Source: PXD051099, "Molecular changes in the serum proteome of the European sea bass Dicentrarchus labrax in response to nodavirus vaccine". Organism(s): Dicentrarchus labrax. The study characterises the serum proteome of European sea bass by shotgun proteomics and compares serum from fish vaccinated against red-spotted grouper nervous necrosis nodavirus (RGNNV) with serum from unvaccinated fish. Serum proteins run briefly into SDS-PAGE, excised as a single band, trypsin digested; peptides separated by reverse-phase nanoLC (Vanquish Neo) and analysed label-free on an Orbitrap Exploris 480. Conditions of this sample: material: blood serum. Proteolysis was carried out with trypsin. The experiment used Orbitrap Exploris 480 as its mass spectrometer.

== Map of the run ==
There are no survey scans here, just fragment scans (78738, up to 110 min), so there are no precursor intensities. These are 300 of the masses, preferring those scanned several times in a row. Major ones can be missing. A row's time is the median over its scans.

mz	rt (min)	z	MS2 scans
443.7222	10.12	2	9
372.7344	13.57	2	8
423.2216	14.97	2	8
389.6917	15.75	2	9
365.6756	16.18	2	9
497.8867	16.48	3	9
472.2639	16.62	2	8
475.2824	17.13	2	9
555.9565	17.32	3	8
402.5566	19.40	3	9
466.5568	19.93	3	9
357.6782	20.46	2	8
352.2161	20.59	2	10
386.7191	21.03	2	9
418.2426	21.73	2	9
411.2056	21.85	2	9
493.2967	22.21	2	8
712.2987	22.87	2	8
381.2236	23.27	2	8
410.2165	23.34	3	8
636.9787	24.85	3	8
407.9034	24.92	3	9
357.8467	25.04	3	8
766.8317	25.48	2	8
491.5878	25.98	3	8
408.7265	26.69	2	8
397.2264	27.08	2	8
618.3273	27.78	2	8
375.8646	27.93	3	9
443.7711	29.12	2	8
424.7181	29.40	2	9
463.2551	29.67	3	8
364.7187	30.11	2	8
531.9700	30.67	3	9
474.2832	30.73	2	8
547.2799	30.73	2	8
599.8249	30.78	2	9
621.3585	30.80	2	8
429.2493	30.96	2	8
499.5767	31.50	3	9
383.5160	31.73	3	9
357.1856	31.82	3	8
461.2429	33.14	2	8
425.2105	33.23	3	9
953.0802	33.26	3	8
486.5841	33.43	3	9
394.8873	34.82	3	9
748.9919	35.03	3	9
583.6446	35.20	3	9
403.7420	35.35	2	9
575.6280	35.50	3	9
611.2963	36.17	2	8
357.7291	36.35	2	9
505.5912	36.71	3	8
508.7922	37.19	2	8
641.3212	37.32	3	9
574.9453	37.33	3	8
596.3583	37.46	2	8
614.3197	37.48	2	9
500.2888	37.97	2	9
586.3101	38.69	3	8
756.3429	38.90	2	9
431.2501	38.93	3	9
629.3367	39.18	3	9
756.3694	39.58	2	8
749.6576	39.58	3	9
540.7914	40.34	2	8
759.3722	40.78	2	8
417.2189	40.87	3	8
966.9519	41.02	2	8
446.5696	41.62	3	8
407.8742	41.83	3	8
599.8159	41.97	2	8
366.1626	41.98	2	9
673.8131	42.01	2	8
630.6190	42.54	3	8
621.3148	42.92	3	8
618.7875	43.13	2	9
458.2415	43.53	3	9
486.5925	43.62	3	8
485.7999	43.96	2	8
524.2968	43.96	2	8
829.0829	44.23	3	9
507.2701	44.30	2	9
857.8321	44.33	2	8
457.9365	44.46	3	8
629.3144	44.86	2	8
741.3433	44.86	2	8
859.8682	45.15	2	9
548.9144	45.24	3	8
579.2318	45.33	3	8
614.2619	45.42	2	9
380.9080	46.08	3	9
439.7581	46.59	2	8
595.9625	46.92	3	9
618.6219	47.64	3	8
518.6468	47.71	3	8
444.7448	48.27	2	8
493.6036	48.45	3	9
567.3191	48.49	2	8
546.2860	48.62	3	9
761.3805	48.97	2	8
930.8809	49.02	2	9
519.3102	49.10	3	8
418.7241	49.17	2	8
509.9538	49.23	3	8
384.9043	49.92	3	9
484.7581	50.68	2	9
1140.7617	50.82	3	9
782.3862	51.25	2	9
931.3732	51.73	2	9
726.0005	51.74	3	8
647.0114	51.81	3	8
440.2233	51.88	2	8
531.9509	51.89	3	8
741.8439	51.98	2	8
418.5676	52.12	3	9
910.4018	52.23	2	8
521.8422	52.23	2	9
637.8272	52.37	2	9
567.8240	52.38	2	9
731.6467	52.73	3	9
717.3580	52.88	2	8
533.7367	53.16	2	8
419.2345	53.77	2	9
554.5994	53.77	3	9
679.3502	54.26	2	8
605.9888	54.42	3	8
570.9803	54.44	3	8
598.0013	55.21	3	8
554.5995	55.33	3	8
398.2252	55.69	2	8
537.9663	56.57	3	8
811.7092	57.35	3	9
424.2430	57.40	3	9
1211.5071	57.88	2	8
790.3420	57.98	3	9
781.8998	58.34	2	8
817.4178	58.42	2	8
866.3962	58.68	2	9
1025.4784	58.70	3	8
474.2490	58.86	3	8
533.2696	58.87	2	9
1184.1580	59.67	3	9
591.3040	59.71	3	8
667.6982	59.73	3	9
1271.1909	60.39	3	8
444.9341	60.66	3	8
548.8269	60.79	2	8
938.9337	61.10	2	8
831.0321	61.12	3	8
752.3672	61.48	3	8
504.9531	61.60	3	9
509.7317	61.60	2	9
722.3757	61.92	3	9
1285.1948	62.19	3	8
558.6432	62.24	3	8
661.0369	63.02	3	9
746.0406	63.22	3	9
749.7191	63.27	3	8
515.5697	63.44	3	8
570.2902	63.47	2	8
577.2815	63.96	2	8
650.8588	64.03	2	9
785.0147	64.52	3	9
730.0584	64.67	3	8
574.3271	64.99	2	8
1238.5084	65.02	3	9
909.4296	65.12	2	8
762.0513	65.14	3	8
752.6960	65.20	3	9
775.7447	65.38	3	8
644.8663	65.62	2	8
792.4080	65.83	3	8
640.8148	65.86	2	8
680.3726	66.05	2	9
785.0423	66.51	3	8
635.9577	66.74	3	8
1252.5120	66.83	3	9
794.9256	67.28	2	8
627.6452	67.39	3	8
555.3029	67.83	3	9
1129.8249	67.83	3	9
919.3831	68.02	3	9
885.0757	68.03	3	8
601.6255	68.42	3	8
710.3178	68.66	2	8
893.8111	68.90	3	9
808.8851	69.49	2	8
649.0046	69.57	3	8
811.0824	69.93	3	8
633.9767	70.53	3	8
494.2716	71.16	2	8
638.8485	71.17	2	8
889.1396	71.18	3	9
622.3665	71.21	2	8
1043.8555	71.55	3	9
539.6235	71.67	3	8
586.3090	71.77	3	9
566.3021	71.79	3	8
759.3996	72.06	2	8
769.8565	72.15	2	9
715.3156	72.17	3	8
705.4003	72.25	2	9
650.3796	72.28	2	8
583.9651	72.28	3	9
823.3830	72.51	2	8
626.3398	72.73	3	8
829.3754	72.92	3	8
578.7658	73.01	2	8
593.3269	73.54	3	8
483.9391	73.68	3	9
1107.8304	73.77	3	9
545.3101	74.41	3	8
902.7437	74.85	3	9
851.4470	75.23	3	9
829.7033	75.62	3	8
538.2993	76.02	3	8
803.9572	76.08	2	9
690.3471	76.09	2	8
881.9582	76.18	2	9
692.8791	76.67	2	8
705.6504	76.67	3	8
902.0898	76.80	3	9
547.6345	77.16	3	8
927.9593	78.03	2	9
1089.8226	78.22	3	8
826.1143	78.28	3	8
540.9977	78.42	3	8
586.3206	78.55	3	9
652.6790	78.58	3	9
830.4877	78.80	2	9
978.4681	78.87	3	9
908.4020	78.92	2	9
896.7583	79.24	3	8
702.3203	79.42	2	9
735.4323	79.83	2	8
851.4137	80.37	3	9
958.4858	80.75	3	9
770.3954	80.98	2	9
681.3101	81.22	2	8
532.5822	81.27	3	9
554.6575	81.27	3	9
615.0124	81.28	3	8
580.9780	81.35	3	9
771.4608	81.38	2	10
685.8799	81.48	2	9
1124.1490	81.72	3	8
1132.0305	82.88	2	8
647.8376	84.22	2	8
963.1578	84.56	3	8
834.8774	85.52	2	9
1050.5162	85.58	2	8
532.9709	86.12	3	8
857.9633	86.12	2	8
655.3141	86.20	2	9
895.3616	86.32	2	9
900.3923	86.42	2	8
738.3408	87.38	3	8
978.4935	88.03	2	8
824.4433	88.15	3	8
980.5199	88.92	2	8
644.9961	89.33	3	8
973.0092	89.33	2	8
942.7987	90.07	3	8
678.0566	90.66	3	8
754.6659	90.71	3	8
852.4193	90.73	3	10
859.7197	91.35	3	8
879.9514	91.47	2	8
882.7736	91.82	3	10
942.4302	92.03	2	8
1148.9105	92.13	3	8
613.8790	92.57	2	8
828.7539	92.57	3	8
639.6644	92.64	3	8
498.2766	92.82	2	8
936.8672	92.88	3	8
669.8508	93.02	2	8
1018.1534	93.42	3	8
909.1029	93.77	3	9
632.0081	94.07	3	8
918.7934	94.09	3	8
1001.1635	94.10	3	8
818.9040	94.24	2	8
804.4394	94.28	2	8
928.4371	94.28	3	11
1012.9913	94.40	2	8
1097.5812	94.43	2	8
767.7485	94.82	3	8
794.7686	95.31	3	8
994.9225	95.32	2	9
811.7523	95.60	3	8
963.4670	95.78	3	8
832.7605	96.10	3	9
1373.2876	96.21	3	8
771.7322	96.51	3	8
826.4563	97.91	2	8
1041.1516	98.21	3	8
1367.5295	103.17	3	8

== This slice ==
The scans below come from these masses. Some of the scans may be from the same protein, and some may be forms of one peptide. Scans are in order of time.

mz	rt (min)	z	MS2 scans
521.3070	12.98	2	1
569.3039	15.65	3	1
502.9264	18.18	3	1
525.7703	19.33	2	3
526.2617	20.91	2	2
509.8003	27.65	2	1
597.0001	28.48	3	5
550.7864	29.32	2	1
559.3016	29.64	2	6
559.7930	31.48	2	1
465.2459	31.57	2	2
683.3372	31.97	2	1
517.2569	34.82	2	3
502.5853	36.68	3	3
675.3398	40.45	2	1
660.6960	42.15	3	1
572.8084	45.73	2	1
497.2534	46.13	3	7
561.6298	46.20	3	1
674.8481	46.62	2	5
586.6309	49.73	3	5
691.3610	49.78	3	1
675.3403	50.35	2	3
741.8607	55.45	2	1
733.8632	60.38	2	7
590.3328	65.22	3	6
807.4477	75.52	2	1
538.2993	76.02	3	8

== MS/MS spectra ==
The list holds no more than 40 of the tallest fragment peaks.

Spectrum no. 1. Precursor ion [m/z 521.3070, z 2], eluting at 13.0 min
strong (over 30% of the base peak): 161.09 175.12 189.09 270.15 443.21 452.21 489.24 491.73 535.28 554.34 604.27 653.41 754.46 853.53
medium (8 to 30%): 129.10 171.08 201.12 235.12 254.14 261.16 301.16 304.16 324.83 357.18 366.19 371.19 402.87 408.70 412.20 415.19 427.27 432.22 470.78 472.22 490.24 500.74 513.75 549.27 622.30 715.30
Peak identities:
554.34  y(5)
653.41  y(6) +V
754.46  y(7) +T
853.53  y(8) +V
427.27  y(8)++
470.78  y(9)++ +S
189.09  b(2) +TS
129.10  y(1)-H2O
171.08  b(2)-H2O
270.15  b(3)-H2O
371.19  b(4)-H2O
161.09  a(2)
Possible sequences:
  TSVTVAAHKK (prob. 0.99)
From: Inter-alpha-trypsin inhibitor heavy chain 3b, tandem duplicate 1 (LOC127372346, A0A8P4KPX1)

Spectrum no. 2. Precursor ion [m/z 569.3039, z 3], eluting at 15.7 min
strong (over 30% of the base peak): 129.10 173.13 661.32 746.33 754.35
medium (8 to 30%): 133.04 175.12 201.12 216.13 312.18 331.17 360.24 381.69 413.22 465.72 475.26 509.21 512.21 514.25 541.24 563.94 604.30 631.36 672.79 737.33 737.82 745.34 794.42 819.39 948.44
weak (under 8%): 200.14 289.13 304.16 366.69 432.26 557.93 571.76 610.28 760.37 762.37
Peak identities:
175.12  y(1) +R
432.26  y(4) +AVS
631.36  y(6) +AQ
794.42  y(7) +Y
200.14  b(2) +AK
Possible sequences:
  AKEQAKQQYAQAVSR (prob. 0.90)
From: Inter-alpha-trypsin inhibitor heavy chain 3b, tandem duplicate 1 (LOC127372346, A0A8P4KPX1)

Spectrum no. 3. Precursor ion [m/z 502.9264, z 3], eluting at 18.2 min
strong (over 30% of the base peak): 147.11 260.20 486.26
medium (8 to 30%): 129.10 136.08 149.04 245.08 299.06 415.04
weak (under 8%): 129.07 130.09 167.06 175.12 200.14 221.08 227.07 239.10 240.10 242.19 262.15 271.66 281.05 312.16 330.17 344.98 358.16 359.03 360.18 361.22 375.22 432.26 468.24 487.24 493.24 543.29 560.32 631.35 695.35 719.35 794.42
Compared with scan 2, the neutral mass is about 199.13 Da lighter. Shared peaks include that scan's y(1), y(4), y(6) and y(7).
Peak identities:
175.12  y(1) +R
262.15  y(2) +S
361.22  y(3) +V
432.26  y(4) +A
560.32  y(5) +Q
631.35  y(6) +A
794.42  y(7) +Y
543.29  y(5)-NH3
271.66  y(5)-H2O++
240.10  b(2)-H2O
695.35  b(6)-H2O
136.08  imm(Y)
Possible sequences:
  EQAKQQYAQAVSR (prob. 0.90)
From: Inter-alpha-trypsin inhibitor heavy chain 3b, tandem duplicate 1 (LOC127372346, A0A8P4KPX1)

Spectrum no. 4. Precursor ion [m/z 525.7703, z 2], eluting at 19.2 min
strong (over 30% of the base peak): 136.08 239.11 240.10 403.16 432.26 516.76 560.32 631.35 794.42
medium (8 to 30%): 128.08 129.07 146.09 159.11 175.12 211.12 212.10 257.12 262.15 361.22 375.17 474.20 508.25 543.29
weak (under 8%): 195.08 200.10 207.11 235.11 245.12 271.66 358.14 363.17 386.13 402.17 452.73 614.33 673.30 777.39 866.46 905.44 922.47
Against scan 3, the neutral mass is about 456.23 Da lighter. Shared peaks include scan 3's y(1), y(2), y(3), y(4), y(5), y(6) and y(7).
Peak identities:
175.12  y(1) +R
262.15  y(2) +S
361.22  y(3) +V
432.26  y(4) +A
560.32  y(5) +Q
631.35  y(6) +A
794.42  y(7) +Y
922.47  y(8) +Q
257.12  b(2) +QQ
245.12  y(2)-NH3
543.29  y(5)-NH3
271.66  y(5)-H2O++
614.33  y(6)-NH3
777.39  y(7)-NH3
905.44  y(8)-NH3
452.73  y(8)-H2O++
239.11  b(2)-H2O
240.10  b(2)-NH3
402.17  b(3)-H2O
403.16  b(3)-NH3
474.20  b(4)-NH3
673.30  b(6)-NH3
516.76  precursor-H2O++
200.10  internal AQ
207.11  internal YA-CO
235.11  internal YA
363.17  internal QYA
136.08  imm(Y)
Possible sequences:
  QQYAQAVSR (prob. 0.99)
From: Inter-alpha-trypsin inhibitor heavy chain 3b, tandem duplicate 1 (LOC127372346, A0A8P4KPX1)

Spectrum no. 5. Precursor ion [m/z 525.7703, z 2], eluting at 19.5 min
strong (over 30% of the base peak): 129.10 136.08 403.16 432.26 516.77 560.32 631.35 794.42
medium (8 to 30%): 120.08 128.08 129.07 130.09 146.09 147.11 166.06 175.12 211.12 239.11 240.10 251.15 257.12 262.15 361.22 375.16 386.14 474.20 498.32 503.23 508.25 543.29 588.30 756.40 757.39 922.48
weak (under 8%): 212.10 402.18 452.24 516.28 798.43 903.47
The same precursor as scan 4 and at about the same time. Recurring here: scan 4's y(1), y(2), y(3), y(4), y(5), y(6), y(7) and y(8).
Peak identities:
175.12  y(1) +R
262.15  y(2) +S
361.22  y(3) +V
432.26  y(4) +A
560.32  y(5) +Q
631.35  y(6) +A
794.42  y(7) +Y
922.48  y(8) +Q
257.12  b(2) +QQ
543.29  y(5)-NH3
239.11  b(2)-H2O
240.10  b(2)-NH3
402.18  b(3)-H2O
403.16  b(3)-NH3
474.20  b(4)-NH3
516.77  precursor-H2O++
136.08  imm(Y)
Possible sequences:
  QQYAQAVSR (prob. 0.99)
From: Inter-alpha-trypsin inhibitor heavy chain 3b, tandem duplicate 1 (LOC127372346, A0A8P4KPX1)

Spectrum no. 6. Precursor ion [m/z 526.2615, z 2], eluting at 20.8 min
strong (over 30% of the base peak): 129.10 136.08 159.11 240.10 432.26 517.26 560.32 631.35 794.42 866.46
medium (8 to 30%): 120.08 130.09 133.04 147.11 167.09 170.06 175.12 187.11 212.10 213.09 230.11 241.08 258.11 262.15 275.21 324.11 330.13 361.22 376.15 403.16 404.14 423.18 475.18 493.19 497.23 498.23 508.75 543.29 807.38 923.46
Compared with scan 4, this peptide measures about 0.98 Da heavier. Shared peaks include scan 4's y(1), y(2), y(3), y(4), y(5), y(6) and y(7). Moved by the same mass: scan 4's b(2) to 258.11, y(8) to 923.46.
Peak identities:
175.12  y(1) +R
262.15  y(2) +S
361.22  y(3) +V
432.26  y(4) +A
560.32  y(5) +Q
631.35  y(6) +A
794.42  y(7) +Y
923.46  y(8) +Q(+0.98)
258.11  b(2) +QQ(+0.98)
543.29  y(5)-NH3
240.10  b(2)-H2O
241.08  b(2)-NH3
403.16  b(3)-H2O
404.14  b(3)-NH3
475.18  b(4)-NH3
230.11  a(2)
517.26  precursor-H2O++
159.11  internal VS-CO
187.11  internal VS
136.08  imm(Y)
Possible sequences:
  QQ(+0.98)YAQAVSR (prob. 0.98)
From: Inter-alpha-trypsin inhibitor heavy chain 3b, tandem duplicate 1 (LOC127372346, A0A8P4KPX1)

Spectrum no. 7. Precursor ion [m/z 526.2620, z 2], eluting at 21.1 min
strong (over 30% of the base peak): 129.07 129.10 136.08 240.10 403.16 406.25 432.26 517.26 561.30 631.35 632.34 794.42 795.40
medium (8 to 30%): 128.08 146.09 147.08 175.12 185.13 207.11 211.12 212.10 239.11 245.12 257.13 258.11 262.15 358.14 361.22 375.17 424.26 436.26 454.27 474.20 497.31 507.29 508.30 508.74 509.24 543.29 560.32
The same precursor as scan 6 and at about the same time. A modification may sit on another residue here, which would move the fragments between the two sites. The peaks in common include that scan's y(1), y(2), y(3) and y(4).
Peak identities:
175.12  y(1) +R
262.15  y(2) +S
361.22  y(3) +V
432.26  y(4) +A
561.30  y(5) +Q(+0.98)
632.34  y(6) +A
795.40  y(7) +Y
257.13  b(2) +QQ
245.12  y(2)-NH3
543.29  y(5)-H2O
239.11  b(2)-H2O
240.10  b(2)-NH3
403.16  b(3)-NH3
474.20  b(4)-NH3
517.26  precursor-H2O++
136.08  imm(Y)
Possible sequences:
  QQYAQ(+0.98)AVSR (prob. 0.60)
  Q(+0.98)QYAQAVSR (prob. 0.30)
  QQ(+0.98)YAQAVSR (prob. 0.05)
From: Inter-alpha-trypsin inhibitor heavy chain 3b, tandem duplicate 1 (LOC127372346, A0A8P4KPX1)

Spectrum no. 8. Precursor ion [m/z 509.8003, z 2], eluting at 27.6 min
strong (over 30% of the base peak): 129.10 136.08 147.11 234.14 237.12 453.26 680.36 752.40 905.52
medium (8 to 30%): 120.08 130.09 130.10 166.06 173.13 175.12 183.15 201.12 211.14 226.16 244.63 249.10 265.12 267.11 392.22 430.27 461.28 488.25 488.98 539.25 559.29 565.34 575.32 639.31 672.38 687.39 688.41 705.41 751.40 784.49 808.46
Peak identities:
147.11  y(1) +K
234.14  y(2) +S
565.34  y(5) +AFI
680.36  y(6) +N(+0.98)
808.46  y(7) +K
905.52  y(8) +P
453.26  y(8)++
211.14  b(2) +IP
672.38  b(6)
129.10  y(1)-H2O
130.09  y(1)-NH3
183.15  a(2)
559.29  internal PKN(+0.98)AF
120.08  imm(F)
Possible sequences:
  IPKN(+0.98)AFISK (prob. 0.99)
From: Inter-alpha-trypsin inhibitor heavy chain 3b, tandem duplicate 1 (LOC127372346, A0A8P4KPX1)

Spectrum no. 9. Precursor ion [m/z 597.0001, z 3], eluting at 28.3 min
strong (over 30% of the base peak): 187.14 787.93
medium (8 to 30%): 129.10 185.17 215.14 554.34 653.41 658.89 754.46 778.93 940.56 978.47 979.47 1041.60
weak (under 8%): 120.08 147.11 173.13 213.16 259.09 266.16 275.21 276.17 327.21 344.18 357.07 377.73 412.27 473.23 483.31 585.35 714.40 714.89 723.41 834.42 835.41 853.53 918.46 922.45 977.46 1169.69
Relative to scan 1, the neutral mass is about 747.38 Da heavier. The peaks in common include scan 1's y(5), y(6), y(7) and y(8).
Peak identities:
147.11  y(1) +K
275.21  y(2) +K
412.27  y(3) +H
483.31  y(4) +A
554.34  y(5) +A
653.41  y(6) +V
327.21  y(6)++
754.46  y(7) +T
377.73  y(7)++
853.53  y(8) +V
940.56  y(9) +S
1041.60  y(10) +T
585.35  y(11)++ +K
658.89  y(12)++ +F
723.41  y(13)++ +E
787.93  y(14)++ +E
215.14  b(2) +TL
344.18  b(3) +E
473.23  b(4) +E
129.10  y(1)-H2O
714.40  y(13)-H2O++
714.89  y(13)-NH3++
778.93  y(14)-H2O++
918.46  b(8)-H2O
187.14  a(2)
259.09  internal EE
266.16  internal HK
276.17  internal FK
120.08  imm(F)
Possible sequences:
  TLEEFKTSVTVAAHKK (prob. 0.99)
From: Inter-alpha-trypsin inhibitor heavy chain 3b, tandem duplicate 1 (LOC127372346, A0A8P4KPX1)

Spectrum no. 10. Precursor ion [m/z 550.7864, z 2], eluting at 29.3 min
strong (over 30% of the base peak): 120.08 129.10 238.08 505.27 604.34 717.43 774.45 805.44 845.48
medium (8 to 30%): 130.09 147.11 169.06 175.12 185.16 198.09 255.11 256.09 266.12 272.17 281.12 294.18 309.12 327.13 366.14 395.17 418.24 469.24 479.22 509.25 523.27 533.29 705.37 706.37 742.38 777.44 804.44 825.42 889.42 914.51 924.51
Peak identities:
175.12  y(1) +R
418.24  y(4) +SVG
505.27  y(5) +S
604.34  y(6) +V
717.43  y(7) +L
774.45  y(8) +G
845.48  y(9) +A
169.06  b(2) +GQ(-17.03)
256.09  b(3) +S
327.13  b(4) +A
914.51  y(10)-H2O
238.08  b(3)-H2O
309.12  b(4)-H2O
366.14  b(5)-H2O
479.22  b(6)-H2O
Possible sequences:
  GQ(-17.03)SAGLVSSVGR (prob. 0.75)
From: Inter-alpha-trypsin inhibitor heavy chain 3b, tandem duplicate 1 (LOC127372346, A0A8P4KPX1), if the peptide is right

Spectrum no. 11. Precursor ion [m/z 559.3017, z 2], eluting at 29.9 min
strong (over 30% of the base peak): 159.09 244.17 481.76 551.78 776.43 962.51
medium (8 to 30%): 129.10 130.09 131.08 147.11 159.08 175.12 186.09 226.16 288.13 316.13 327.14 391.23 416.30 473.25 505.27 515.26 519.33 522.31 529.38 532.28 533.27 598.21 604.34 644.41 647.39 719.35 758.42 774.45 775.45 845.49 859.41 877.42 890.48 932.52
Peak identities:
175.12  y(1) +R
505.27  y(5)
604.34  y(6) +V
774.45  y(8) +GL
845.49  y(9) +A
932.52  y(10) +S
186.09  b(2) +GQ
Possible sequences:
  GQSAGLVSSVGR (prob. 0.90)
From: Inter-alpha-trypsin inhibitor heavy chain 3b, tandem duplicate 1 (LOC127372346, A0A8P4KPX1)

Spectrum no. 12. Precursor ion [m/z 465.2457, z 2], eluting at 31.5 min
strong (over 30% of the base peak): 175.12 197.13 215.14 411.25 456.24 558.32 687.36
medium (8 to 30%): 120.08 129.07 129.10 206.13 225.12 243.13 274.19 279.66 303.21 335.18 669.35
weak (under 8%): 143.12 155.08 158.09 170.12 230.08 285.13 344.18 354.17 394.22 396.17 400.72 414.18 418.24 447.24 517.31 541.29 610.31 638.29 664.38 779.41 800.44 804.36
Peak identities:
175.12  y(1) +R
274.19  y(2) +V
411.25  y(3) +H
558.32  y(4) +F
279.66  y(4)++
687.36  y(5) +E
344.18  y(5)++
800.44  y(6) +I
400.72  y(6)++
243.13  b(2) +EI
158.09  y(1)-NH3
394.22  y(3)-NH3
541.29  y(4)-NH3
669.35  y(5)-H2O
335.18  y(5)-H2O++
225.12  b(2)-H2O
354.17  b(3)-H2O
638.29  b(5)-H2O
215.14  a(2)
456.24  precursor-H2O++
285.13  internal FH
396.17  internal EFH-H2O
414.18  internal EFH
120.08  imm(F)
Possible sequences:
  EIEFHVR (prob. 0.99)
From: Inter-alpha-trypsin inhibitor heavy chain 3b, tandem duplicate 1 (LOC127372346, A0A8P4KPX1)
Likely co-fragmented peptide: QAIDNADFVDKR (3+, m/z 464.57): y(2) 303.21, y(3) 418.24, y(4) 517.31, y(5) 664.38, y(6) 779.41

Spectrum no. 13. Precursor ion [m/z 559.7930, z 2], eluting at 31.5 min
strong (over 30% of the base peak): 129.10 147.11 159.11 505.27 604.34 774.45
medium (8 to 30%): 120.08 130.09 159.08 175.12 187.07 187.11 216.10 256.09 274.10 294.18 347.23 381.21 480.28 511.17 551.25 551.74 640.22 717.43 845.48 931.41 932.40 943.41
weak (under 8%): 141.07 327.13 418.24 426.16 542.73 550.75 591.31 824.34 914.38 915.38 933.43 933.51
Relative to scan 11, this peptide measures about 0.98 Da heavier. The peaks in common include scan 11's y(1), y(5), y(6), y(8) and y(9). Shifted by that mass: that scan's b(2) to 187.07.
Peak identities:
175.12  y(1) +R
418.24  y(4) +SVG
505.27  y(5) +S
604.34  y(6) +V
717.43  y(7) +L
774.45  y(8) +G
845.48  y(9) +A
187.07  b(2) +GQ(+0.98)
274.10  b(3) +S
256.09  b(3)-H2O
327.13  b(4)-H2O
159.08  a(2)
216.10  internal SAG
Possible sequences:
  GQ(+0.98)SAGLVSSVGR (prob. 0.98)
From: Inter-alpha-trypsin inhibitor heavy chain 3b, tandem duplicate 1 (LOC127372346, A0A8P4KPX1)

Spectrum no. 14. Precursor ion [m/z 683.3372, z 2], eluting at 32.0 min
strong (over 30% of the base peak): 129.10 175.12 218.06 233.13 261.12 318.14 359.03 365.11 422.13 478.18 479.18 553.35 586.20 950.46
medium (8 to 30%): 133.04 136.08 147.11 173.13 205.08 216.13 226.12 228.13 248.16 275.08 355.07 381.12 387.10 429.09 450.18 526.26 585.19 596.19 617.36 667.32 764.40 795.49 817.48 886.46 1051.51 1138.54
Peak identities:
147.11  y(1) +K
248.16  y(2) +T
617.36  y(6)
764.40  y(7) +M(+15.99)
950.46  y(9) +N(+0.98)A
1051.51  y(10) +T
526.26  y(10)++
1138.54  y(11) +S
228.13  b(3) +GGL
129.10  y(1)-H2O
886.46  y(9)-CH4SO
Possible sequences:
  GGLSTN(+0.98)AM(+15.99)ANAITK (prob. 0.95)
From: Inter-alpha-trypsin inhibitor heavy chain 3b, tandem duplicate 1 (LOC127372346, A0A8P4KPX1)

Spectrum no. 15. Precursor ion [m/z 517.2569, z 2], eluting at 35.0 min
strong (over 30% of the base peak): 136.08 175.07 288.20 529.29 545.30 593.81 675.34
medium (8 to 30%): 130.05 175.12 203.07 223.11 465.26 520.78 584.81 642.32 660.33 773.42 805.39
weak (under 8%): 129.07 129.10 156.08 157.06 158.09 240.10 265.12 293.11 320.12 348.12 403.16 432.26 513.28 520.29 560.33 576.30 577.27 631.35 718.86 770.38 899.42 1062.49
Compared with scan 4, this peptide measures about 17.03 Da lighter. Shared peaks include scan 4's y(1), y(4) and y(6). Shifted by that mass: that scan's b(2) to 240.10.
Peak identities:
175.12  y(1) +R
432.26  y(4) +AVS
631.35  y(6) +AQ
240.10  b(2) +(-17.03)-QQ
403.16  b(3) +Y
158.09  y(1)-NH3
136.08  imm(Y)
Possible sequences:
  (-17.03)-QQYAQAVSR (prob. 0.99)
From: Inter-alpha-trypsin inhibitor heavy chain 3b, tandem duplicate 1 (LOC127372346, A0A8P4KPX1)

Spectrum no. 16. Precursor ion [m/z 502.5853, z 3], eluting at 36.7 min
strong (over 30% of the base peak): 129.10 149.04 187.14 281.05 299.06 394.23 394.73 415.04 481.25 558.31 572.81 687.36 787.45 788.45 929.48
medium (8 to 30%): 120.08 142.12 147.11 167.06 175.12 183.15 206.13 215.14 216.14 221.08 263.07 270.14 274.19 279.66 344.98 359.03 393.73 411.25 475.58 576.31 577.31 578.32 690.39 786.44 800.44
Against scan 12, the neutral mass is about 576.26 Da heavier. The peaks in common include scan 12's y(1), y(2), y(3), y(4), y(4)++, y(5) and y(6).
Peak identities:
175.12  y(1) +R
274.19  y(2) +V
411.25  y(3) +H
206.13  y(3)++
558.31  y(4) +F
279.66  y(4)++
687.36  y(5) +E
800.44  y(6) +I
929.48  y(7) +E
572.81  y(9)++ +SK
263.07  b(2) +M(+15.99)D
481.25  precursor-CH4SO+++
120.08  imm(F)
Possible sequences:
  M(+15.99)DVSKEIEFHVR (prob. 0.99)
From: Inter-alpha-trypsin inhibitor heavy chain 3b, tandem duplicate 1 (LOC127372346, A0A8P4KPX1)

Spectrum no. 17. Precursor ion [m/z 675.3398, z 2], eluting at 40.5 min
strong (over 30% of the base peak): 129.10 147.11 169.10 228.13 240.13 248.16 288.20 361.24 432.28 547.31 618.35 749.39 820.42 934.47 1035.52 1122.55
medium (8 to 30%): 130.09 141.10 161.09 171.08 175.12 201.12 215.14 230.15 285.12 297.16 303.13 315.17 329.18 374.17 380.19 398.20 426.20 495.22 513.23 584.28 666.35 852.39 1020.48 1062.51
Relative to scan 14, this peptide measures about 15.99 Da lighter. Recurring here: that scan's b(3), y(1) and y(2). Shifted by that mass: scan 14's y(9) to 934.47, y(10) to 1035.52, y(11) to 1122.55.
Peak identities:
147.11  y(1) +K
248.16  y(2) +T
361.24  y(3) +I
432.28  y(4) +A
547.31  y(5) +N(+0.98)
618.35  y(6) +A
749.39  y(7) +M
820.42  y(8) +A
934.47  y(9) +N
1035.52  y(10) +T
1122.55  y(11) +S
228.13  b(3) +GGL
315.17  b(4) +S
129.10  y(1)-H2O
130.09  y(1)-NH3
230.15  y(2)-H2O
297.16  b(4)-H2O
398.20  b(5)-H2O
513.23  b(6)-NH3
201.12  internal LS
215.14  internal IT
285.12  internal STN-H2O
303.13  internal STN
374.17  internal STNA
Possible sequences:
  GGLSTNAMAN(+0.98)AITK (prob. 0.99)
From: Inter-alpha-trypsin inhibitor heavy chain 3b, tandem duplicate 1 (LOC127372346, A0A8P4KPX1)

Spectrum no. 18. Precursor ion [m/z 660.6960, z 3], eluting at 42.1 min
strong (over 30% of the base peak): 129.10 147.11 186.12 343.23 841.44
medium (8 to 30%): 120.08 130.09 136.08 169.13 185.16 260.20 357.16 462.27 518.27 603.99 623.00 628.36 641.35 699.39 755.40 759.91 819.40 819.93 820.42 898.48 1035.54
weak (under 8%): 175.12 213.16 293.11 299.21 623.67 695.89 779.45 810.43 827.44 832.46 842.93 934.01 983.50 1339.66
Peak identities:
147.11  y(1) +K
343.23  y(3) +PV
699.39  y(6) +PMQ
827.44  y(7) +Q
898.48  y(8) +A
1035.54  y(9) +H
518.27  y(9)++
759.91  y(13)++
841.44  y(14)++ +Y
603.99  y(15)+++ +K
934.01  y(16)++ +G
623.00  y(16)+++
299.21  b(3) +LGK
462.27  b(4) +Y
832.46  b(7) +ELQ
641.35  b(11)++
755.40  b(13)++ +PM
129.10  y(1)-H2O
130.09  y(1)-NH3
186.12  internal GK
293.11  internal YE
357.16  internal QPM
136.08  imm(Y)
Possible sequences:
  LGKYELQIHAQPMQPVK (prob. 0.99)
From: Inter-alpha-trypsin inhibitor heavy chain 3b, tandem duplicate 1 (LOC127372346, A0A8P4KPX1)

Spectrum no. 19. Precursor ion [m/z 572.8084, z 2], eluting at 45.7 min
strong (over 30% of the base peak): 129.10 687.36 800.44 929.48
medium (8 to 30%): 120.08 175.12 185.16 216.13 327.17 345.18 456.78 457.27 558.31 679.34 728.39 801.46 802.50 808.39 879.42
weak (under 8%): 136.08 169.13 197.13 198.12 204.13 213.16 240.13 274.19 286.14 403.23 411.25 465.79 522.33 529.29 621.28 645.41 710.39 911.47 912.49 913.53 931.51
Compared with scan 12, this peptide measures about 215.13 Da heavier. The peaks in common include that scan's y(1), y(2), y(3), y(4), y(5) and y(6).
Peak identities:
175.12  y(1) +R
274.19  y(2) +V
411.25  y(3) +H
558.31  y(4) +F
687.36  y(5) +E
800.44  y(6) +I
929.48  y(7) +E
529.29  y(8)++ +K
216.13  b(2) +SK
345.18  b(3) +E
911.47  y(7)-H2O
198.12  b(2)-H2O
327.17  b(3)-H2O
120.08  imm(F)
Possible sequences:
  SKEIEFHVR (prob. 0.99)
From: Inter-alpha-trypsin inhibitor heavy chain 3b, tandem duplicate 1 (LOC127372346, A0A8P4KPX1)

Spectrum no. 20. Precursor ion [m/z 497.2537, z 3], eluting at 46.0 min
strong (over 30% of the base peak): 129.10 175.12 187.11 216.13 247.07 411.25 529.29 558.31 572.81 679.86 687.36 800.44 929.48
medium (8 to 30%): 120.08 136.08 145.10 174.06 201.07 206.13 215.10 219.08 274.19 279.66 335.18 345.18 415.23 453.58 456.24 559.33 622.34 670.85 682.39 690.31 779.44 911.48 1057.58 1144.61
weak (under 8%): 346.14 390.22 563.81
Compared with scan 16, this peptide measures about 15.99 Da lighter. Recurring here: that scan's y(3), y(3)++, y(4), y(4)++, y(5), y(6), y(7) and y(9)++. Shifted by that mass: scan 16's b(2) to 247.07.
Peak identities:
175.12  y(1) +R
274.19  y(2) +V
411.25  y(3) +H
206.13  y(3)++
558.31  y(4) +F
279.66  y(4)++
687.36  y(5) +E
800.44  y(6) +I
929.48  y(7) +E
1057.58  y(8) +K
529.29  y(8)++
1144.61  y(9) +S
572.81  y(9)++
622.34  y(10)++ +V
415.23  y(10)+++
679.86  y(11)++ +D
453.58  y(11)+++
247.07  b(2) +MD
346.14  b(3) +V
690.31  b(6) +SKE
335.18  y(5)-H2O++
911.48  y(7)-H2O
456.24  y(7)-H2O++
563.81  y(9)-H2O++
670.85  y(11)-H2O++
219.08  a(2)
187.11  internal VS
215.10  internal DV
216.13  internal SK
345.18  internal SKE
120.08  imm(F)
Possible sequences:
  MDVSKEIEFHVR (prob. 0.99)
From: Inter-alpha-trypsin inhibitor heavy chain 3b, tandem duplicate 1 (LOC127372346, A0A8P4KPX1)

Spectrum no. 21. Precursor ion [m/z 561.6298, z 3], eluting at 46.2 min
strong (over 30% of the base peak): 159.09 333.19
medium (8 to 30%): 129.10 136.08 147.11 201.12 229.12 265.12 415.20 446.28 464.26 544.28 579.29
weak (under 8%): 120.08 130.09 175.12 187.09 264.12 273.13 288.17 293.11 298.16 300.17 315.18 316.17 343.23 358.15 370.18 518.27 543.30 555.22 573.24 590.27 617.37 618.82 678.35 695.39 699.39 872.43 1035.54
Peak identities:
147.11  y(1) +K
343.23  y(3) +PV
699.39  y(6) +PMQ
1035.54  y(9) +HAQ
518.27  y(9)++
695.39  y(12)++ +LQI
293.11  b(2) +YE
129.10  y(1)-H2O
130.09  y(1)-NH3
265.12  a(2)
136.08  imm(Y)
Possible sequences:
  YELQIHAQPMQPVK picked at isotope +1 (prob. 0.80)
From: Inter-alpha-trypsin inhibitor heavy chain 3b, tandem duplicate 1 (LOC127372346, A0A8P4KPX1), if the peptide is right

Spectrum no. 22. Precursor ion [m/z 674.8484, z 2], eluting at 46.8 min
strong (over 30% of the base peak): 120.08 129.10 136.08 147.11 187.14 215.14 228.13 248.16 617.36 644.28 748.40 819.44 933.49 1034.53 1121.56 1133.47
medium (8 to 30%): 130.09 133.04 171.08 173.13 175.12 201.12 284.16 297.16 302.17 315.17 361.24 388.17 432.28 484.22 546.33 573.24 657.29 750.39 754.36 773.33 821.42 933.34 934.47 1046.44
Against scan 17, the neutral mass is about 0.98 Da lighter. Shared peaks include that scan's b(3), b(4), y(1), y(2), y(3) and y(4). Shifted by that mass: that scan's y(5) to 546.33, y(6) to 617.36, y(7) to 748.40, y(8) to 819.44, y(9) to 933.49.
Peak identities:
147.11  y(1) +K
248.16  y(2) +T
361.24  y(3) +I
432.28  y(4) +A
546.33  y(5) +N
617.36  y(6) +A
748.40  y(7) +M
819.44  y(8) +A
933.49  y(9) +N
1034.53  y(10) +T
1121.56  y(11) +S
228.13  b(3) +GGL
315.17  b(4) +S
129.10  y(1)-H2O
130.09  y(1)-NH3
297.16  b(4)-H2O
173.13  internal LS-CO
187.14  internal IT-CO
201.12  internal LS
215.14  internal IT
284.16  internal LST-H2O
302.17  internal LST
388.17  internal NAMA
Possible sequences:
  GGLSTNAMANAITK (prob. 0.99)
From: Inter-alpha-trypsin inhibitor heavy chain 3b, tandem duplicate 1 (LOC127372346, A0A8P4KPX1)

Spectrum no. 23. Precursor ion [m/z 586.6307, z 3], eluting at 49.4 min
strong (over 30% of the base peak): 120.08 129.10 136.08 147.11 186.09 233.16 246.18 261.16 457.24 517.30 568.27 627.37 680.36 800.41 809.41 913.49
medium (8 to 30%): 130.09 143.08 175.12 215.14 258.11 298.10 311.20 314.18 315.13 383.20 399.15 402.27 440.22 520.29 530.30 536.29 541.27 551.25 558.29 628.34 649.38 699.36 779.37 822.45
Peak identities:
147.11  y(1) +K
246.18  y(2) +V
402.27  y(4) +GV
517.30  y(5) +D
680.36  y(6) +Y
809.41  y(7) +E
536.29  b(4)
649.38  b(5) +I
129.10  y(1)-H2O
130.09  y(1)-NH3
315.13  internal GQE
120.08  imm(F)
136.08  imm(Y)
Possible sequences:
  FKM(+15.99)LIDGQEYDGVVK (prob. 0.99)
From: Inter-alpha-trypsin inhibitor heavy chain 3b, tandem duplicate 1 (LOC127372346, A0A8P4KPX1)

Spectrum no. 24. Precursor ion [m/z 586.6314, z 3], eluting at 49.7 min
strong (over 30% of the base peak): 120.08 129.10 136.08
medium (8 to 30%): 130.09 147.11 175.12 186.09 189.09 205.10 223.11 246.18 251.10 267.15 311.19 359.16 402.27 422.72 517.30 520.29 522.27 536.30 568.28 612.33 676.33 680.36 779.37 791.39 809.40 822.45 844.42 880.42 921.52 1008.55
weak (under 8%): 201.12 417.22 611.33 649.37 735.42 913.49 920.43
Same precursor as scan 23 and at about the same time. Shared peaks include that scan's b(5), y(1), y(2), y(4), y(5), y(6) and y(7).
Peak identities:
147.11  y(1) +K
246.18  y(2) +V
402.27  y(4) +GV
517.30  y(5) +D
680.36  y(6) +Y
809.40  y(7) +E
649.37  b(5)
129.10  y(1)-H2O
130.09  y(1)-NH3
791.39  y(7)-H2O
920.43  y(8)-NH3
186.09  internal GQ
120.08  imm(F)
136.08  imm(Y)
Possible sequences:
  FKM(+15.99)LIDGQEYDGVVK (prob. 0.99)
From: Inter-alpha-trypsin inhibitor heavy chain 3b, tandem duplicate 1 (LOC127372346, A0A8P4KPX1)

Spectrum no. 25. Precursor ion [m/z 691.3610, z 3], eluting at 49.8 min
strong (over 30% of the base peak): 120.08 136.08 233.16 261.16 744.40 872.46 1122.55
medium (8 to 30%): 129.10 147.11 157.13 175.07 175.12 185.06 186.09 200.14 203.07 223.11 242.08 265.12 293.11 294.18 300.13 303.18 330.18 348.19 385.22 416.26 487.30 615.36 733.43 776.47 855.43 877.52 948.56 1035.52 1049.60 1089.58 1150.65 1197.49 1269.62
Peak identities:
147.11  y(1) +K
294.18  y(2) +F
733.43  y(6)
1089.58  y(9) +PMQ
293.11  b(2) +YE
855.43  b(7)
129.10  y(1)-H2O
265.12  a(2)
120.08  imm(F)
136.08  imm(Y)
Possible sequences:
  YELQIHAQPMQPVKDFK (prob. 0.90)
From: Inter-alpha-trypsin inhibitor heavy chain 3b, tandem duplicate 1 (LOC127372346, A0A8P4KPX1)
Likely co-fragmented peptide: LFSYQEQALQR (2+, m/z 691.86): y(1) 175.12, b(2) 261.16, y(2) 303.18, b(3) 348.19, y(3) 416.26, y(4) 487.30, y(5) 615.36, y(6) 744.40, y(7) 872.46, y(8) 1035.52, y(9) 1122.55, y(10) 1269.62

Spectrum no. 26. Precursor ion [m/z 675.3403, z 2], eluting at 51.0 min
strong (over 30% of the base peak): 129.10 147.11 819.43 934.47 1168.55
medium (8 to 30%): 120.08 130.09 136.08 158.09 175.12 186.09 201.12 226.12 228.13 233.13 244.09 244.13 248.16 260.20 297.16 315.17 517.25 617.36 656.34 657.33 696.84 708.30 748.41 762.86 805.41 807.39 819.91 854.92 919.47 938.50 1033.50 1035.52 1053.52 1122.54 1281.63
The same precursor as scan 17, but 11 min later. A modification may sit on another residue here, which would move the fragments between the two sites. The peaks in common include that scan's b(3), b(4), y(1), y(2), y(9), y(10) and y(11).
Peak identities:
147.11  y(1) +K
248.16  y(2) +T
617.36  y(6)
748.41  y(7) +M
934.47  y(9) +N(+0.98)A
1035.52  y(10) +T
1122.54  y(11) +S
228.13  b(3) +GGL
315.17  b(4) +S
129.10  y(1)-H2O
130.09  y(1)-NH3
297.16  b(4)-H2O
Possible sequences:
  GGLSTN(+0.98)AMANAITK (prob. 0.99)
From: Inter-alpha-trypsin inhibitor heavy chain 3b, tandem duplicate 1 (LOC127372346, A0A8P4KPX1)

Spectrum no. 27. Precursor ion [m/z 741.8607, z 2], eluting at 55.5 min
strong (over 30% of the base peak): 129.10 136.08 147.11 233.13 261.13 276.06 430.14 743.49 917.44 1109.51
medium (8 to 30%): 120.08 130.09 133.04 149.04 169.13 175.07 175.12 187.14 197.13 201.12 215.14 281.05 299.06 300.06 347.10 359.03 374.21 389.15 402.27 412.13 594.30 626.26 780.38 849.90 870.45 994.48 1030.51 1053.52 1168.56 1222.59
Against scan 23, the neutral mass is about 275.16 Da lighter. The peaks in common include that scan's y(1) and y(4). Shifted by that mass: that scan's b(4) to 261.13 (b(2) here), b(5) to 374.21 (b(3) here).
Peak identities:
147.11  y(1) +K
402.27  y(4) +GVV
994.48  y(9)
1109.51  y(10) +D
1222.59  y(11) +I
261.13  b(2) +M(+15.99)L
374.21  b(3) +I
129.10  y(1)-H2O
130.09  y(1)-NH3
197.13  b(2)-CH4SO
233.13  a(2)
136.08  imm(Y)
Possible sequences:
  M(+15.99)LIDGQEYDGVVK (prob. 0.90)
From: Inter-alpha-trypsin inhibitor heavy chain 3b, tandem duplicate 1 (LOC127372346, A0A8P4KPX1)

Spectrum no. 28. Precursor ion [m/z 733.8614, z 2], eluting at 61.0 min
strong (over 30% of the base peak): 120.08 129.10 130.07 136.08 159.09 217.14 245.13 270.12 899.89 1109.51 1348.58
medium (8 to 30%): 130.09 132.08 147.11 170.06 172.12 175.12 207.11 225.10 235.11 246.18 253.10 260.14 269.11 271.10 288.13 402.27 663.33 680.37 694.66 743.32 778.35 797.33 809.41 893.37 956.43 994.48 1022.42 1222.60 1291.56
Relative to scan 27, this peptide measures about 16.00 Da lighter. Shared peaks include that scan's y(1), y(4), y(9), y(10) and y(11). Shifted by that mass: scan 27's b(2) to 245.13.
Peak identities:
147.11  y(1) +K
246.18  y(2) +V
402.27  y(4) +GV
680.37  y(6) +YD
809.41  y(7) +E
994.48  y(9) +GQ
1109.51  y(10) +D
1222.60  y(11) +I
245.13  b(2) +ML
129.10  y(1)-H2O
130.09  y(1)-NH3
217.14  a(2)
136.08  imm(Y)
Possible sequences:
  MLIDGQEYDGVVK (prob. 0.99)
From: Inter-alpha-trypsin inhibitor heavy chain 3b, tandem duplicate 1 (LOC127372346, A0A8P4KPX1)

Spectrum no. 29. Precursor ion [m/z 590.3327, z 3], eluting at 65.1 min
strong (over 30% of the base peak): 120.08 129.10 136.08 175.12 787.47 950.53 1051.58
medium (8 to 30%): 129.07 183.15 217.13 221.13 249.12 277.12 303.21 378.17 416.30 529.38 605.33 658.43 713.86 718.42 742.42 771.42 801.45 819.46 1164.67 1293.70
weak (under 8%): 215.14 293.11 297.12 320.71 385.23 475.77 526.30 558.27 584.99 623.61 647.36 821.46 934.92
Peak identities:
175.12  y(1) +R
303.21  y(2) +K
416.30  y(3) +L
529.38  y(4) +L
658.43  y(5) +E
787.47  y(6) +E
950.53  y(7) +Y
475.77  y(7)++
1051.58  y(8) +T
526.30  y(8)++
1164.67  y(9) +L
1293.70  y(10) +E
647.36  y(10)++
771.42  y(12)++ +TF
605.33  b(5)
718.42  b(6) +L
819.46  b(7) +T
320.71  y(5)-H2O++
385.23  y(6)-H2O++
801.45  b(7)-H2O
215.14  internal LT
221.13  internal TF-CO
249.12  internal TF
277.12  internal FE
293.11  internal YE
378.17  internal TFE
120.08  imm(F)
136.08  imm(Y)
Possible sequences:
  KVTFELTYEELLKR (prob. 0.99)
From: Inter-alpha-trypsin inhibitor heavy chain 3b, tandem duplicate 1 (LOC127372346, A0A8P4KPX1)

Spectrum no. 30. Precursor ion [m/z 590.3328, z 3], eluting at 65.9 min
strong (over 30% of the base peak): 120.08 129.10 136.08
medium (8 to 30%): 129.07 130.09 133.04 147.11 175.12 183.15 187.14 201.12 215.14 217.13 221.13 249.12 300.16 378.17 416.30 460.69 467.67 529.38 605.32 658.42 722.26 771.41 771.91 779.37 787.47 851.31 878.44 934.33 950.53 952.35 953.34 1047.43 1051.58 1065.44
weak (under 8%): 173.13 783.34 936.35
Same precursor as scan 29. The peaks in common include scan 29's y(1), y(3), y(4), y(5), y(6), y(7), y(8) and y(12)++.
Peak identities:
175.12  y(1) +R
416.30  y(3) +LK
529.38  y(4) +L
658.42  y(5) +E
787.47  y(6) +E
950.53  y(7) +Y
1051.58  y(8) +T
771.41  y(12)++
378.17  internal TFE
120.08  imm(F)
136.08  imm(Y)
771.91  y(12)++ M+1
Possible sequences:
  KVTFELTYEELLKR (prob. 0.99)
From: Inter-alpha-trypsin inhibitor heavy chain 3b, tandem duplicate 1 (LOC127372346, A0A8P4KPX1)

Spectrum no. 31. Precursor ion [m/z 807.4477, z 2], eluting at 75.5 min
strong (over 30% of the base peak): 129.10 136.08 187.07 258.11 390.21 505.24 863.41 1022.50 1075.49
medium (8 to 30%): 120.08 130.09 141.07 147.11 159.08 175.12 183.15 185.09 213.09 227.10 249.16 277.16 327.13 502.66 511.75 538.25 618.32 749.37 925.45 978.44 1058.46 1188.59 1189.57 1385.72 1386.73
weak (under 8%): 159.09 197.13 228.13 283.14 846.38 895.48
Peak identities:
147.11  y(1) +K
895.48  y(7)
1385.72  y(11)
129.10  y(1)-H2O
130.09  y(1)-NH3
120.08  imm(F)
136.08  imm(Y)
1386.73  y(11) M+1
Possible sequences:
  KVTFELTYEELLK picked at isotope +1 (prob. 0.80)
From: Inter-alpha-trypsin inhibitor heavy chain 3b, tandem duplicate 1 (LOC127372346, A0A8P4KPX1), if the peptide is right

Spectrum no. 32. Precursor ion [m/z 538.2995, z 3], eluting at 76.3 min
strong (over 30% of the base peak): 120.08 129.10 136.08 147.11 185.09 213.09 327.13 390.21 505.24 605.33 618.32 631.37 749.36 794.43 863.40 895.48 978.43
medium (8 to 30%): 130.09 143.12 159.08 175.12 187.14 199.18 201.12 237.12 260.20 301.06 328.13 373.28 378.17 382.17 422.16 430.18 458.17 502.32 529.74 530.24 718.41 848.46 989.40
Against scan 29, this peptide measures about 156.10 Da lighter. Shared peaks include that scan's b(5) and b(6). Shifted by that mass: that scan's y(2) to 147.11 (y(1) here), y(3) to 260.20 (y(2) here), y(4) to 373.28 (y(3) here), y(5) to 502.32 (y(4) here), y(6) to 631.37 (y(5) here).
Peak identities:
147.11  y(1) +K
260.20  y(2) +L
373.28  y(3) +L
187.14  y(3)++
502.32  y(4) +E
631.37  y(5) +E
794.43  y(6) +Y
895.48  y(7) +T
605.33  b(5)
718.41  b(6) +L
129.10  y(1)-H2O
130.09  y(1)-NH3
378.17  internal TFE
422.16  internal YEE
120.08  imm(F)
136.08  imm(Y)
Possible sequences:
  KVTFELTYEELLK (prob. 0.99)
From: Inter-alpha-trypsin inhibitor heavy chain 3b, tandem duplicate 1 (LOC127372346, A0A8P4KPX1)

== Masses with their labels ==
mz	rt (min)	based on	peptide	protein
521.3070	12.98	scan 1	TSVTVAAHKK	Inter-alpha-trypsin inhibitor heavy chain 3b, tandem duplicate 1 (A0A8P4KPX1)
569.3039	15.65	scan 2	AKEQAKQQYAQAVSR	Inter-alpha-trypsin inhibitor heavy chain 3b, tandem duplicate 1 (A0A8P4KPX1)
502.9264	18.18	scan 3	EQAKQQYAQAVSR	Inter-alpha-trypsin inhibitor heavy chain 3b, tandem duplicate 1 (A0A8P4KPX1)
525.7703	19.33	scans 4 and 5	QQYAQAVSR	Inter-alpha-trypsin inhibitor heavy chain 3b, tandem duplicate 1 (A0A8P4KPX1)
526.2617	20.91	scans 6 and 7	QQ(+0.98)YAQAVSR	Inter-alpha-trypsin inhibitor heavy chain 3b, tandem duplicate 1 (A0A8P4KPX1)
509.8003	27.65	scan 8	IPKN(+0.98)AFISK	Inter-alpha-trypsin inhibitor heavy chain 3b, tandem duplicate 1 (A0A8P4KPX1)
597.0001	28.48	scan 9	TLEEFKTSVTVAAHKK	Inter-alpha-trypsin inhibitor heavy chain 3b, tandem duplicate 1 (A0A8P4KPX1)
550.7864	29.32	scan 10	GQ(-17.03)SAGLVSSVGR (uncertain)	Inter-alpha-trypsin inhibitor heavy chain 3b, tandem duplicate 1 (A0A8P4KPX1), if the peptide is right
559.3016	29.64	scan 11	GQSAGLVSSVGR	Inter-alpha-trypsin inhibitor heavy chain 3b, tandem duplicate 1 (A0A8P4KPX1)
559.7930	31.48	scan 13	GQ(+0.98)SAGLVSSVGR	Inter-alpha-trypsin inhibitor heavy chain 3b, tandem duplicate 1 (A0A8P4KPX1)
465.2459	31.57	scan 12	EIEFHVR	Inter-alpha-trypsin inhibitor heavy chain 3b, tandem duplicate 1 (A0A8P4KPX1)
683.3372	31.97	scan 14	GGLSTN(+0.98)AM(+15.99)ANAITK	Inter-alpha-trypsin inhibitor heavy chain 3b, tandem duplicate 1 (A0A8P4KPX1)
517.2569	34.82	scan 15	(-17.03)-QQYAQAVSR	Inter-alpha-trypsin inhibitor heavy chain 3b, tandem duplicate 1 (A0A8P4KPX1)
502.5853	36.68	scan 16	M(+15.99)DVSKEIEFHVR	Inter-alpha-trypsin inhibitor heavy chain 3b, tandem duplicate 1 (A0A8P4KPX1)
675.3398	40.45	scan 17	GGLSTNAMAN(+0.98)AITK	Inter-alpha-trypsin inhibitor heavy chain 3b, tandem duplicate 1 (A0A8P4KPX1)
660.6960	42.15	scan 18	LGKYELQIHAQPMQPVK	Inter-alpha-trypsin inhibitor heavy chain 3b, tandem duplicate 1 (A0A8P4KPX1)
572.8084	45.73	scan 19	SKEIEFHVR	Inter-alpha-trypsin inhibitor heavy chain 3b, tandem duplicate 1 (A0A8P4KPX1)
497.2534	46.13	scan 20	MDVSKEIEFHVR	Inter-alpha-trypsin inhibitor heavy chain 3b, tandem duplicate 1 (A0A8P4KPX1)
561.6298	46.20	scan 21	YELQIHAQPMQPVK picked at isotope +1 (uncertain)	Inter-alpha-trypsin inhibitor heavy chain 3b, tandem duplicate 1 (A0A8P4KPX1), if the peptide is right
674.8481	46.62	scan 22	GGLSTNAMANAITK	Inter-alpha-trypsin inhibitor heavy chain 3b, tandem duplicate 1 (A0A8P4KPX1)
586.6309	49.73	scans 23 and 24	FKM(+15.99)LIDGQEYDGVVK	Inter-alpha-trypsin inhibitor heavy chain 3b, tandem duplicate 1 (A0A8P4KPX1)
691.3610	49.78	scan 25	YELQIHAQPMQPVKDFK	Inter-alpha-trypsin inhibitor heavy chain 3b, tandem duplicate 1 (A0A8P4KPX1)
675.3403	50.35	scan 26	GGLSTN(+0.98)AMANAITK	Inter-alpha-trypsin inhibitor heavy chain 3b, tandem duplicate 1 (A0A8P4KPX1)
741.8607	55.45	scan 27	M(+15.99)LIDGQEYDGVVK	Inter-alpha-trypsin inhibitor heavy chain 3b, tandem duplicate 1 (A0A8P4KPX1)
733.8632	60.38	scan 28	MLIDGQEYDGVVK	Inter-alpha-trypsin inhibitor heavy chain 3b, tandem duplicate 1 (A0A8P4KPX1)
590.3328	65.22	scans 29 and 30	KVTFELTYEELLKR	Inter-alpha-trypsin inhibitor heavy chain 3b, tandem duplicate 1 (A0A8P4KPX1)
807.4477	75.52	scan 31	KVTFELTYEELLK picked at isotope +1 (uncertain)	Inter-alpha-trypsin inhibitor heavy chain 3b, tandem duplicate 1 (A0A8P4KPX1), if the peptide is right
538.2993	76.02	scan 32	KVTFELTYEELLK	Inter-alpha-trypsin inhibitor heavy chain 3b, tandem duplicate 1 (A0A8P4KPX1)

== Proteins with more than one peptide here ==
- Scans 1, 2, 3, 4, 5, 6, 7, 8, 9, 11, 12, 13, 14, 15, 16, 17, 18, 19, 20, 22, 23, 24, 25, 26, 27, 28, 29, 30 and 32: 17 peptides of Inter-alpha-trypsin inhibitor heavy chain 3b, tandem duplicate 1 (LOC127372346, A0A8P4KPX1). These scans cover residues 55-146, 148-167 and 185-198 of its 919 residues. Scans 10, 21 and 31 may belong here too.